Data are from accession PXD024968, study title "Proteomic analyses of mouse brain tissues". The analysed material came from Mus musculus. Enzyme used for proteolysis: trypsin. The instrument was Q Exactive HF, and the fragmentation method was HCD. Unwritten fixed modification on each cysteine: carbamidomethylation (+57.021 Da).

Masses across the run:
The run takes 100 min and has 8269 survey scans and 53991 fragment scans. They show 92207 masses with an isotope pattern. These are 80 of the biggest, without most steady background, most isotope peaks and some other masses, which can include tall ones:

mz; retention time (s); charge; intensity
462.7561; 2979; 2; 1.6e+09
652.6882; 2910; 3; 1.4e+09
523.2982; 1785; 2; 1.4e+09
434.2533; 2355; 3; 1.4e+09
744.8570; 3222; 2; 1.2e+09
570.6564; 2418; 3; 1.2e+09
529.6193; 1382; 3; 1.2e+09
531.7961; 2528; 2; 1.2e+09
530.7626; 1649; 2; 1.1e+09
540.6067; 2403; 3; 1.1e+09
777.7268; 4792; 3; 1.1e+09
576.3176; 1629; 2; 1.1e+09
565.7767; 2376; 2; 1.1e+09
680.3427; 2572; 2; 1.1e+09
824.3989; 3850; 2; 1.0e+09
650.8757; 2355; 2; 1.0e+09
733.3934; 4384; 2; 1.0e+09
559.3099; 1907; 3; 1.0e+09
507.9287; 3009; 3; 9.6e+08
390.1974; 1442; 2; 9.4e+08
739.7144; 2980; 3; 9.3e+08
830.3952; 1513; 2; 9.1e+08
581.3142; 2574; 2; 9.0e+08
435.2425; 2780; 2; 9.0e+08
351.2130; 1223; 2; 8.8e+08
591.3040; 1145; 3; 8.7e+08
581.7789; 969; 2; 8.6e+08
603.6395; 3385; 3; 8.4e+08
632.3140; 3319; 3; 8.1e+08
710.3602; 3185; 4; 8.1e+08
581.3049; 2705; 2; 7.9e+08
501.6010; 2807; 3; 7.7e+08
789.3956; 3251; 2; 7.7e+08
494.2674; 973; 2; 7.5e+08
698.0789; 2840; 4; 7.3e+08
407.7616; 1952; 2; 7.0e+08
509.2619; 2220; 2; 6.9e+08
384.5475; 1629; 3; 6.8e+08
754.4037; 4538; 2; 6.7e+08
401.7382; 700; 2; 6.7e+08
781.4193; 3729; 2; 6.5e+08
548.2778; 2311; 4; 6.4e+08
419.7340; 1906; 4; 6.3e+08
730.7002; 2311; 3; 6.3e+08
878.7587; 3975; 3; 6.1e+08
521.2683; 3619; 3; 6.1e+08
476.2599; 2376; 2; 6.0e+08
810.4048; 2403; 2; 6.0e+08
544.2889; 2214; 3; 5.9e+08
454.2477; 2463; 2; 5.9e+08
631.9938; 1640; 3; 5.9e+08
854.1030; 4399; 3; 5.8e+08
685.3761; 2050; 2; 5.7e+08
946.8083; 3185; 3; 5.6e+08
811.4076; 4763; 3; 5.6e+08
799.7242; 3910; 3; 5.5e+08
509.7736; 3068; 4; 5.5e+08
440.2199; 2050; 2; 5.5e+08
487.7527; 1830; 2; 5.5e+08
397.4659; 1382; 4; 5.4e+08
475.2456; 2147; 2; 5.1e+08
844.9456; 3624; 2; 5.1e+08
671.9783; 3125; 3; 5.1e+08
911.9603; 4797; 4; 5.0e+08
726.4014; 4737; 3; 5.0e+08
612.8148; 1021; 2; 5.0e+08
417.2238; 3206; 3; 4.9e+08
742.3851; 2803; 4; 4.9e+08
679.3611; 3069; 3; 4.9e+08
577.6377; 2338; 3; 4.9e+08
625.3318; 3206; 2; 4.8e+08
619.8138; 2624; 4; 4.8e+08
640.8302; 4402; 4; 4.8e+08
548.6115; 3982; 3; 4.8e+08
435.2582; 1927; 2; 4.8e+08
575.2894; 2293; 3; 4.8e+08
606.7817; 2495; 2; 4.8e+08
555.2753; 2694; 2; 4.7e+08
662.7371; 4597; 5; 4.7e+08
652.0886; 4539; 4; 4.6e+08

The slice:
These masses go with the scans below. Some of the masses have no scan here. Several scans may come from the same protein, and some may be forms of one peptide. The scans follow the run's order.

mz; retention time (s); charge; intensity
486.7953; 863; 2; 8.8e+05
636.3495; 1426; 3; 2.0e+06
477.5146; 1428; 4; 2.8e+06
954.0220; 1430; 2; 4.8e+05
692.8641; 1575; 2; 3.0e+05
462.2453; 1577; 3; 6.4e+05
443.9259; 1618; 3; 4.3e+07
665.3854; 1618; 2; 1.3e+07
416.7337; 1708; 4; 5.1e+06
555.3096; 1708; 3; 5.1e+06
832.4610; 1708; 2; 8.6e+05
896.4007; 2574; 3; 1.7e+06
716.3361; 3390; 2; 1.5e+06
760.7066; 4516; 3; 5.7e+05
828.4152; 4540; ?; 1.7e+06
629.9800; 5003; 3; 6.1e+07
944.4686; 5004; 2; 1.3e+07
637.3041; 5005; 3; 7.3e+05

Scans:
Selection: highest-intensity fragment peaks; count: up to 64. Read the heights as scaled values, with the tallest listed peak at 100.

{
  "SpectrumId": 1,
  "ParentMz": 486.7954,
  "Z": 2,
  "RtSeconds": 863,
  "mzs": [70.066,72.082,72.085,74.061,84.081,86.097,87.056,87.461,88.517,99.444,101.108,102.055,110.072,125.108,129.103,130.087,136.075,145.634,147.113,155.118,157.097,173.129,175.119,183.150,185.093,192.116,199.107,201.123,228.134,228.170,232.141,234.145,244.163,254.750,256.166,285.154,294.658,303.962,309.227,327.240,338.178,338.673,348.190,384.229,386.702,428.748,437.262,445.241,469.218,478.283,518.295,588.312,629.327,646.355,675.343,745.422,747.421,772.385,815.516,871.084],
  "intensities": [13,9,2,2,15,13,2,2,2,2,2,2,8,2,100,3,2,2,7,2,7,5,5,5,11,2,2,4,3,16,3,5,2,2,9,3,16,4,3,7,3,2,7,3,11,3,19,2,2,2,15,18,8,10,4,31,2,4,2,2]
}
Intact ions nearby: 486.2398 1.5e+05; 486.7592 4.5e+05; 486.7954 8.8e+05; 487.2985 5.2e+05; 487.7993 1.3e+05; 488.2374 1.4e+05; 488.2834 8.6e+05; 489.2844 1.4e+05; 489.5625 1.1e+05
Suggested sequence: VKVQGLNSK
P(correct): 0.99
Fragment ions: 129.10 [y1-H2O]; 745.42 [y7]; 437.26 [y8++]; 228.17 [b2]; 84.08 [Imm-K-NH3]; 518.30 [y5]; 86.10 [Imm-L/I]; 646.36 [y6]; 72.08 [Imm-V]; 629.33 [y6-NH3]; 147.11 [y1]; 348.19 [y3]; 327.24 [b3]; 234.15 [y2]; 130.09 [y1-NH3]; 428.75 [y8-NH3++]; 285.15 [int(VQG)]; 309.23 [b3-H2O]; 478.28 [precursor-NH3++]; 101.11 [Imm-K]; 87.06 [Imm-N]

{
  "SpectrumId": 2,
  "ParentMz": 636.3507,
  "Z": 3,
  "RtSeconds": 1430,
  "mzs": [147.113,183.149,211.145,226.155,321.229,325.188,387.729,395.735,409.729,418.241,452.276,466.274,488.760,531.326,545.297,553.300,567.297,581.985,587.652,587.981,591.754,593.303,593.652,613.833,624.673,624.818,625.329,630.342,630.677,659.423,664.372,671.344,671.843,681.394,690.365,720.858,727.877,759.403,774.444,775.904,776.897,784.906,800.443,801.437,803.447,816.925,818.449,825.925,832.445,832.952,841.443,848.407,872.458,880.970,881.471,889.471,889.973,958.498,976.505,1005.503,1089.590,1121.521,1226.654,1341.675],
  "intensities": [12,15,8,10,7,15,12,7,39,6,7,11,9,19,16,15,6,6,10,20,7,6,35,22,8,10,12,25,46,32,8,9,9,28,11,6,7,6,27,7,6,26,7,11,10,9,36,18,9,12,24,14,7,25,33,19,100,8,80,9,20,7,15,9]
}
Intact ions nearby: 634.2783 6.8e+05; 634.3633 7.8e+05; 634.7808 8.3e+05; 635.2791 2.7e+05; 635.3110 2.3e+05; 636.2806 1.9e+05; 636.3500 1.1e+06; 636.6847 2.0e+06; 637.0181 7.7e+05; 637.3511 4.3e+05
Suggested sequence: KPLNIDHLSDDKLRDK
P(correct): 0.99
Fragment ions: 889.97 [y15++]; 976.51 [y8]; 630.68 [precursor-NH3+++]; 409.73 [b7++]; 818.45 [b7]; 593.65 [y15+++]; 881.47 [y15-NH3++]; 659.42 [y5]; 681.39 [b6]; 774.44 [y6]; 784.91 [y13++]; 630.34 [precursor-H2O+++]; 880.97 [b15++]; 841.44 [y14++]; 613.83 [y10++]; 1089.59 [y9]; 531.33 [y4]; 889.47 [y7]; 545.30 [y9++]; 553.30 [int(PLNID)]; 1226.65 [y10]; 325.19 [int(PLN)]; 183.15 [int(PL-CO)]; 147.11 [y1]; 387.73 [y6++]; 832.95 [y14-H2O++ iso1]; 466.27 [b8++]; 801.44 [b7-NH3]; 226.16 [b2]; 624.82 [b11++]; 671.84 [y11++ iso1]; 488.76 [y8++]; 832.45 [y14-H2O++]; 1341.68 [y11]; 671.34 [y11++]; 958.50 [y8-H2O]; 664.37 [b6-NH3]; 211.15 [int(PL)]; 872.46 [y7-NH3]; 321.23 [b3-H2O]; 727.88 [y12++]; 775.90 [y13-H2O++]; 800.44 [b7-H2O]; 567.30 [b10++]; 418.24 [y3]

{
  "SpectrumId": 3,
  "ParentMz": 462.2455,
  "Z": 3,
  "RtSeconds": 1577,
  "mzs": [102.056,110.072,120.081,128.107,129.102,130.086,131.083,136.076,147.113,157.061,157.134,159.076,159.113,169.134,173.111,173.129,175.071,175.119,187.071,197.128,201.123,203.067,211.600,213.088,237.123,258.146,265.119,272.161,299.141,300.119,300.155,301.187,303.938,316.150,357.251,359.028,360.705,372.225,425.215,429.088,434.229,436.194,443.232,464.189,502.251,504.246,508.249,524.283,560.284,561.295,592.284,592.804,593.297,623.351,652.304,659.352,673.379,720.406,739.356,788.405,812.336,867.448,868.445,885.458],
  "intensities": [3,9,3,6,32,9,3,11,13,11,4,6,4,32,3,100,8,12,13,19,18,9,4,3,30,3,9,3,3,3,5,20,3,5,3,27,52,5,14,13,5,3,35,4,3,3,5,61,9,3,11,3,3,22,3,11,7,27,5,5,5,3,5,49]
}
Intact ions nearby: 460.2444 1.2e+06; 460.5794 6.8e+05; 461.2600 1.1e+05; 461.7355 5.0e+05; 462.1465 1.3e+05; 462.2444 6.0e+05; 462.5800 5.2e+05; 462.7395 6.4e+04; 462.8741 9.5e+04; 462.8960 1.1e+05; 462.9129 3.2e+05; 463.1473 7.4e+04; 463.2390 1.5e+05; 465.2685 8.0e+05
Suggested sequence: SLDAIPDNHKFK
P(correct): 0.99
Fragment ions: 173.13 [a2]; 885.46 [y7]; 443.23 [y7++]; 129.10 [y1-H2O]; 201.12 [b2]; 147.11 [y1]; 592.28 [int(PDNHK)]; 130.09 [y1-NH3]; 110.07 [Imm-H]; 673.38 [y5]; 300.16 [int(LDA)]; 788.41 [y6]; 739.36 [int(PDNHKF)]; 316.15 [b3]; 434.23 [y7-H2O++]; 464.19 [int(PDNH)]; 867.45 [y7-H2O]; 592.80 [y10++]; 120.08 [Imm-F]
Likely co-fragmented peptide: SDPVVSYR/2 at m/z 461.73, with 175.12 [y1]; 203.07 [b2]; 300.12 [b3]; 425.22 [y3]; 524.28 [y4]; 623.35 [y5]; 720.41 [y6]

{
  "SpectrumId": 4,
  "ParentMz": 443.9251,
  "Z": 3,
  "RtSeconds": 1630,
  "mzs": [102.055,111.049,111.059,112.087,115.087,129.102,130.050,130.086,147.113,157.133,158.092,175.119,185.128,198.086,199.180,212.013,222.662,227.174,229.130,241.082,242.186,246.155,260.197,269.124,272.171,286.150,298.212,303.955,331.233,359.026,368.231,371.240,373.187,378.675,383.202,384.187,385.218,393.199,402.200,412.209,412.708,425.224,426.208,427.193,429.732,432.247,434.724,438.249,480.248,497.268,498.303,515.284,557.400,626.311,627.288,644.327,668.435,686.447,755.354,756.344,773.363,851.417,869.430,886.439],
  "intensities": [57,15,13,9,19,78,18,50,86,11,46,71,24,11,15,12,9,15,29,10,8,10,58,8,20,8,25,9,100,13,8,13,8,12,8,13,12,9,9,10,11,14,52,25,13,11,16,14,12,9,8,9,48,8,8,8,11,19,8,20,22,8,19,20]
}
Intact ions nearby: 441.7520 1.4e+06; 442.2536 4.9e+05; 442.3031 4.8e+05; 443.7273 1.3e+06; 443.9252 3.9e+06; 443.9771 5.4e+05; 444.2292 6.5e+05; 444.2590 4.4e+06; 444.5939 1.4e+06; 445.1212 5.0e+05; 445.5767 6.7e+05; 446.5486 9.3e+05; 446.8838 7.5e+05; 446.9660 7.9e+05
Suggested sequence: KKEEEELIALK
P(correct): 0.99
Fragment ions: 331.23 [y3]; 147.11 [y1]; 129.10 [b2++]; 260.20 [y2]; 102.06 [Imm-E]; 130.09 [y1-NH3]; 557.40 [y5]; 298.21 [int(LIA)]; 185.13 [int(IA)]; 773.36 [b6]; 886.44 [b7]; 756.34 [b6-NH3]; 686.45 [y6]; 869.43 [b7-NH3]; 434.72 [b7-H2O++]; 227.17 [int(LI)]; 199.18 [int(LI-CO)]; 438.25 [precursor-NH3+++]; 378.68 [b6-NH3++]; 157.13 [int(IA-CO)]; 668.44 [y6-H2O]; 222.66 [y4++]; 515.28 [b4]; 497.27 [b4-H2O]; 644.33 [b5]; 626.31 [b5-H2O]; 627.29 [b5-NH3]; 755.35 [b6-H2O]; 242.19 [y2-H2O]; 368.23 [b3-H2O]

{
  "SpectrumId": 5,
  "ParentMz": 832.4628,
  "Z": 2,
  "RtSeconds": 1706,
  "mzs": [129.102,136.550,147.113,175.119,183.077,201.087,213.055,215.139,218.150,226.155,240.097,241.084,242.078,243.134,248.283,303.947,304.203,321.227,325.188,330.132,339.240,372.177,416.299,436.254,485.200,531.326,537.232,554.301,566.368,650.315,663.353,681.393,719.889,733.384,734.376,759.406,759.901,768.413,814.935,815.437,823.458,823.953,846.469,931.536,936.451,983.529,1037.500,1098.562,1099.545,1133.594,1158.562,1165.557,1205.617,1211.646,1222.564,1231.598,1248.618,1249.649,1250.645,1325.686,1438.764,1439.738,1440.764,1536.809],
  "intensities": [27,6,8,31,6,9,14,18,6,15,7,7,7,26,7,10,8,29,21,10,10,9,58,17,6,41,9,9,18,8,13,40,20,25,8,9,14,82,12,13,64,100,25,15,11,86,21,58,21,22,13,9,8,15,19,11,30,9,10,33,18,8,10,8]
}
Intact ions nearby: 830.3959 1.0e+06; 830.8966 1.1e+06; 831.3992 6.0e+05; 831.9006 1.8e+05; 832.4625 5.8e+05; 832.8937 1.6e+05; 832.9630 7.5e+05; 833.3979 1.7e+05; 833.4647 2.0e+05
Compared with scan 2, the neutral mass is about 243.12 Da lighter. Recurring here: that scan's b2 and b6. Moved by the same mass: that scan's y3 to 175.12 (y1 here), y5 to 416.30 (y3 here), y6 to 531.33 (y4 here), y8 to 733.38 (y6 here), y9 to 846.47 (y7 here).
Suggested sequence: KPLNIDHLSDDKLR
P(correct): 0.99
Fragment ions: 823.95 [precursor-NH3++]; 983.53 [y8]; 768.41 [y13++]; 823.46 [precursor-H2O++]; 1098.56 [y9]; 416.30 [y3]; 531.33 [y4]; 681.39 [b6]; 1325.69 [y11]; 175.12 [y1]; 1248.62 [b11]; 321.23 [b3-H2O]; 846.47 [y7]; 733.38 [y6]; 1133.59 [b10]; 325.19 [int(PLN)]; 719.89 [y12++]; 1438.76 [y12]; 566.37 [b5]; 436.25 [b4-NH3]; 931.54 [b8]; 226.16 [b2]; 1211.65 [y10]; 759.90 [y13-NH3++]; 1231.60 [b11-NH3]; 339.24 [b3]; 759.41 [y13-H2O++]
Likely co-fragmented peptide: LEEAGGATSAQIEM(+15.99)NK/2 at m/z 832.89, with 147.11 [y1]; 243.13 [b2]; 372.18 [b3]; 537.23 [y4]; 650.32 [y5]; 936.45 [y8]; 1037.50 [y9]; 1165.56 [y11]

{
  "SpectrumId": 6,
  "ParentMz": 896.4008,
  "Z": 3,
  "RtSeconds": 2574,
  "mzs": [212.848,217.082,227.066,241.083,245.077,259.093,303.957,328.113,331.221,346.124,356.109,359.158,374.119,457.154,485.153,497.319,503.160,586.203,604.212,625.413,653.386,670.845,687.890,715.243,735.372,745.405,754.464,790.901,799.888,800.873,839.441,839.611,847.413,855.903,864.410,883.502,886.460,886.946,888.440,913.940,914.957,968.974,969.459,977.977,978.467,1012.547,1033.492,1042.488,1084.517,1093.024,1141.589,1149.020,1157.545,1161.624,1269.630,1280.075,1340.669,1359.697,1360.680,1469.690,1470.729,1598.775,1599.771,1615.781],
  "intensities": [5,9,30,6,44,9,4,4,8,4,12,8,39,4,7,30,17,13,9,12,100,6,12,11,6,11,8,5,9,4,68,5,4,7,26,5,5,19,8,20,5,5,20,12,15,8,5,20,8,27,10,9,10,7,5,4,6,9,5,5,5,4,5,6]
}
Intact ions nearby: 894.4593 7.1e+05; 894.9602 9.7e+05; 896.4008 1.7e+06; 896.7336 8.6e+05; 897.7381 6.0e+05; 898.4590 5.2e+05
Suggested sequence: (+42.01)-SDEETEQVEEEAQEEEEKPRPK
P(correct): 0.99
Fragment ions: 245.08 [b2]; 374.12 [b3]; 497.32 [y4]; 227.07 [b2-H2O]; 1093.02 [y18++]; 864.41 [y14++]; 969.46 [y16-NH3++]; 1042.49 [y17++]; 913.94 [y15++]; 503.16 [b4]; 586.20 [b5-H2O]; 625.41 [y5]; 977.98 [y16++]; 356.11 [b3-H2O]; 715.24 [b6-H2O]; 1157.55 [y19++]; 1141.59 [y9]; 799.89 [y13++]; 217.08 [a2]; 604.21 [b5]; 259.09 [int(EE)]; 1149.02 [y19-NH3++]; 359.16 [int(TEQ)]; 754.46 [y6]; 1084.52 [y18-NH3++]; 1012.55 [y8]; 485.15 [b4-H2O]; 855.90 [y14-NH3++]; 1340.67 [y11]; 735.37 [y12++]; 670.85 [y11++]; 241.08 [int(EE-H2O)]; 1269.63 [y10]; 1033.49 [y17-H2O++]; 883.50 [y7]; 968.97 [y16-H2O++]; 1599.77 [y13 iso1]; 346.12 [a3]; 1598.78 [y13]

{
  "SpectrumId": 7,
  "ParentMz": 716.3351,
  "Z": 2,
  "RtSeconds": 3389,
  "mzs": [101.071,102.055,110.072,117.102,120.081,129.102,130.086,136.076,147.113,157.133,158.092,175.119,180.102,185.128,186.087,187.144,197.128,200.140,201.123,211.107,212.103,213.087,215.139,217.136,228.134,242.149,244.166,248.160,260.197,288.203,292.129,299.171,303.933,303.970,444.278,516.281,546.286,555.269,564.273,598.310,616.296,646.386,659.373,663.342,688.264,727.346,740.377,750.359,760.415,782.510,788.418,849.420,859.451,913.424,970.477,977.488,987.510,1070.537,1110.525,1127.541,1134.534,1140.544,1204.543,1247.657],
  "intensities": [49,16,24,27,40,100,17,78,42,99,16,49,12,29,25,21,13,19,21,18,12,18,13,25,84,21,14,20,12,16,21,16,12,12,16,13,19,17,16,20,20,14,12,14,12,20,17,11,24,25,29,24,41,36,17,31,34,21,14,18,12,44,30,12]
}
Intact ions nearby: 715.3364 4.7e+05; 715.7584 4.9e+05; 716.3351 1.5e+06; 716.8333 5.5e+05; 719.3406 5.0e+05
Suggested sequence: VQYQWYLM(+15.99)ER
P(correct): 0.70
Fragment ions: 228.13 [b2]; 136.08 [Imm-Y]; 101.07 [Imm-Q]; 175.12 [y1]; 1140.54 [y8-CH4SO]; 913.42 [y6]; 977.49 [y7-CH4SO]; 1204.54 [y8]; 849.42 [y6-CH4SO]; 727.35 [y5]; 200.14 [a2]; 211.11 [b2-NH3]; 102.06 [Imm-E]; 158.09 [y1-NH3]; 663.34 [y5-CH4SO]

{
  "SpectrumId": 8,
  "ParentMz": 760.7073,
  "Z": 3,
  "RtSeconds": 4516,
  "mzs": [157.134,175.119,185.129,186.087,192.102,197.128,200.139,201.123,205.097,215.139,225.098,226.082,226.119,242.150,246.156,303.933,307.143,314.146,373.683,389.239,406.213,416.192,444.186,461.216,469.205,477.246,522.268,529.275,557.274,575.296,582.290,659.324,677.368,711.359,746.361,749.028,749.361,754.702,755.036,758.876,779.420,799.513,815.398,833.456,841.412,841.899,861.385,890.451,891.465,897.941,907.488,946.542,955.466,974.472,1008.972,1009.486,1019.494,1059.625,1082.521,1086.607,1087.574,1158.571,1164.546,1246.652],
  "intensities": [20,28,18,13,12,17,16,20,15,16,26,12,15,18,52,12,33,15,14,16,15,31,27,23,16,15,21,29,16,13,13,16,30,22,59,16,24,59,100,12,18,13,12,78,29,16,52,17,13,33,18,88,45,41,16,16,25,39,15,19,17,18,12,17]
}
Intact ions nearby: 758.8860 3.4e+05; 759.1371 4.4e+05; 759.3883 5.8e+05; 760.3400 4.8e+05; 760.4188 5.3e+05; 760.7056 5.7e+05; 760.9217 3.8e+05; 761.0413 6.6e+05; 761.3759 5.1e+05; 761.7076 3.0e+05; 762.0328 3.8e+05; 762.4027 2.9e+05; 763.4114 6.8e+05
Suggested sequence: QNKDLMELQALIDSHFEAR with a sodium ion in place of a proton (+21.982 Da); the site is not settled
P(correct): 0.90
Fragment ions: 755.04 [precursor-NH3+++]; 754.70 [precursor-H2O+++]; 746.36 [y6]; 246.16 [y2]; 861.39 [y7]; 955.47 [y16++]; 974.47 [y8]; 897.94 [y15++]; 841.41 [y14++]; 175.12 [y1]; 225.10 [b2-H2O]; 1019.49 [y17++]; 522.27 [y4]; 157.13 [int(AL-CO)]; 1158.57 [y10]; 185.13 [int(AL)]; 242.15 [int(LQ)]; 1087.57 [y9]; 1009.49 [b17-NH3++]; 1008.97 [b17-H2O++]; 659.32 [y5]; 469.21 [b4-NH3]; 373.68 [y6++]; 582.29 [b5-NH3]; 226.08 [b2-NH3]; 758.88 [b13-H2O++]

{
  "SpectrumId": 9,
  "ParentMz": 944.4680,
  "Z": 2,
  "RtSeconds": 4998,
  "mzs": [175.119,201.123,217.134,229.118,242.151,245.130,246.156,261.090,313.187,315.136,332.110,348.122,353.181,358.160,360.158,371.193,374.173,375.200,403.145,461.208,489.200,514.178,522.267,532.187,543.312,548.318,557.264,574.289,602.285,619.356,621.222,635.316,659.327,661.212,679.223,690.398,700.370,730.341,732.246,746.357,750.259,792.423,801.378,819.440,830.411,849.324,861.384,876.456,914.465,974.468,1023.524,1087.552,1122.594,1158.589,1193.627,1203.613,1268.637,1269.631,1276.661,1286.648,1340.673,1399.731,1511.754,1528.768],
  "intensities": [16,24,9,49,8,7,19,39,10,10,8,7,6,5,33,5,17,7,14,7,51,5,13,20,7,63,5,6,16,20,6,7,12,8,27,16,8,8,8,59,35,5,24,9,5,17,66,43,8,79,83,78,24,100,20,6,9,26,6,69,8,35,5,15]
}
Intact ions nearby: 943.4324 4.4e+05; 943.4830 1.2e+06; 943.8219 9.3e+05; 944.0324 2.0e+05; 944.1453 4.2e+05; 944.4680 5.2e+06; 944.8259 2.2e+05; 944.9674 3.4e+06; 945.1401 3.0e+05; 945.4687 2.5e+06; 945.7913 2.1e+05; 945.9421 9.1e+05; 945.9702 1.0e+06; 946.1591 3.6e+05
Compared with scan 8, this peptide measures about 392.18 Da lighter. The peaks in common include that scan's y2, y4, y5, y6, y7, y8, y9 and y10.
Suggested sequence: DLMELQALIDSHFEAR
P(correct): 0.99
Fragment ions: 1158.59 [y10]; 974.47 [y8]; 1087.55 [y9]; 1286.65 [y11]; 861.38 [y7]; 746.36 [y6]; 489.20 [b4]; 229.12 [b2]; 261.09 [int(ME)]; 1399.73 [y12]; 360.16 [b3]; 1269.63 [y11-NH3]; 201.12 [a2]; 801.38 [b7]; 246.16 [y2]; 374.17 [int(LME)]; 602.29 [b5]; 175.12 [y1]; 1528.77 [y13]; 522.27 [y4]; 659.33 [y5]; 313.19 [int(LQA)]; 1268.64 [y11-H2O]; 914.47 [b8]; 730.34 [b6]; 700.37 [y12++]; 242.15 [int(LQ)]; 375.20 [y3]; 635.32 [y11-NH3++]; 461.21 [a4]; 245.13 [int(LM)]; 574.29 [a5]; 353.18 [int(ELQ-H2O)]; 371.19 [int(ELQ)]; 1511.75 [y13-NH3]; 830.41 [y14++]

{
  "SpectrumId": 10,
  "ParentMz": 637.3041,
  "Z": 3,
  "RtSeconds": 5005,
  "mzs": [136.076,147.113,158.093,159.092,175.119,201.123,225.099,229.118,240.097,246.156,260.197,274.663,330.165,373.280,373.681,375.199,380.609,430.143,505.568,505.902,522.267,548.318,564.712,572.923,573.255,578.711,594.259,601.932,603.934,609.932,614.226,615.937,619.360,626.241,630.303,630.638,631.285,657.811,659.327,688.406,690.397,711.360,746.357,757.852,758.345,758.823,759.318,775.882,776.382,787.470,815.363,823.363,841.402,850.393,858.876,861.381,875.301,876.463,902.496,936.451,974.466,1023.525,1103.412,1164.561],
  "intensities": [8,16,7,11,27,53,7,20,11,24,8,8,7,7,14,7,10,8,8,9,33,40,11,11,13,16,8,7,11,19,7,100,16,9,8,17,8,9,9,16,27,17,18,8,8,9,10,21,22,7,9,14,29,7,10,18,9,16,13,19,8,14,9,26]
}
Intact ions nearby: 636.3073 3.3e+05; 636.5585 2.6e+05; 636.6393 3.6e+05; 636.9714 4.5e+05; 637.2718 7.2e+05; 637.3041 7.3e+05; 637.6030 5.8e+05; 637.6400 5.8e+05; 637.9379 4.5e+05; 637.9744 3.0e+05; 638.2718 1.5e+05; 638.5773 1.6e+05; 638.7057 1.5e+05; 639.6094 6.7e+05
Relative to scan 9, this peptide measures about 21.97 Da heavier. The peaks in common include scan 9's y1, y2, y3, y4, y5, y6, y7 and y8. Shifted by that mass, divided by the ion's charge: that scan's b7 to 823.36, b8 to 936.45, y14++ to 841.40.
Suggested sequence: DLMELQALIDSHFEAR + a sodium ion in place of a proton (+21.982 Da) (site open)
P(correct): 0.90
Fragment ions: 201.12 [a2]; 522.27 [y4]; 841.40 [y14++]; 175.12 [y1]; 1164.56 [b10]; 246.16 [y2]; 776.38 [y13++ iso1]; 775.88 [y13++]; 229.12 [b2]; 936.45 [b8]; 861.38 [y7]; 746.36 [y6]; 373.68 [y6++]; 823.36 [b7]; 659.33 [y5]; 974.47 [y8]; 158.09 [y1-NH3]; 330.17 [y5++]; 375.20 [y3]

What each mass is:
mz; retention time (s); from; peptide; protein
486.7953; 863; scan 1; VKVQGLNSK; Flnc
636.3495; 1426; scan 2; KPLNIDHLSDDKLRDK; Tnnt3
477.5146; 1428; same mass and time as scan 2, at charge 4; KPLNIDHLSDDKLRDK; Tnnt3
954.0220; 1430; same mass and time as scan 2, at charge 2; KPLNIDHLSDDKLRDK; Tnnt3
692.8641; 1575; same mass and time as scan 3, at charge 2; SLDAIPDNHKFK; Capzb
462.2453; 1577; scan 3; SLDAIPDNHKFK; Capzb
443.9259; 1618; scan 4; KKEEEELIALK; Tnnt3 (or a close relative)
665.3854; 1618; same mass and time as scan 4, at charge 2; KKEEEELIALK; Tnnt3 (or a close relative)
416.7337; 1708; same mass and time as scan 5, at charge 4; KPLNIDHLSDDKLR; Tnnt3
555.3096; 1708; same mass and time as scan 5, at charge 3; KPLNIDHLSDDKLR; Tnnt3
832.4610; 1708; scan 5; KPLNIDHLSDDKLR; Tnnt3
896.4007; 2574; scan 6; (+42.01)-SDEETEQVEEEAQEEEEKPRPK; a variant or close relative of Tnnt3
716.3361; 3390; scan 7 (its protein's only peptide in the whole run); VQYQWYLM(+15.99)ER (uncertain); Ndufa1, if the peptide is right (rests on one peptide)
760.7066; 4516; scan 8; QNKDLMELQALIDSHFEAR, carrying a sodium ion in place of a proton (+21.982 Da) at an undetermined site; Tnnt3
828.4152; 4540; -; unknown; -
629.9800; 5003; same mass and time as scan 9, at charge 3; DLMELQALIDSHFEAR; Tnnt3
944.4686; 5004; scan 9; DLMELQALIDSHFEAR; Tnnt3
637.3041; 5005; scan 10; DLMELQALIDSHFEAR with a sodium ion in place of a proton (+21.982 Da) (unlocalised); Tnnt3

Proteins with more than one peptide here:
- Scans 2, 4, 5, 6, 8, 9 and 10: 6 peptides of Troponin T, fast skeletal muscle (Tnnt3, Q9QZ47) or of its close relatives.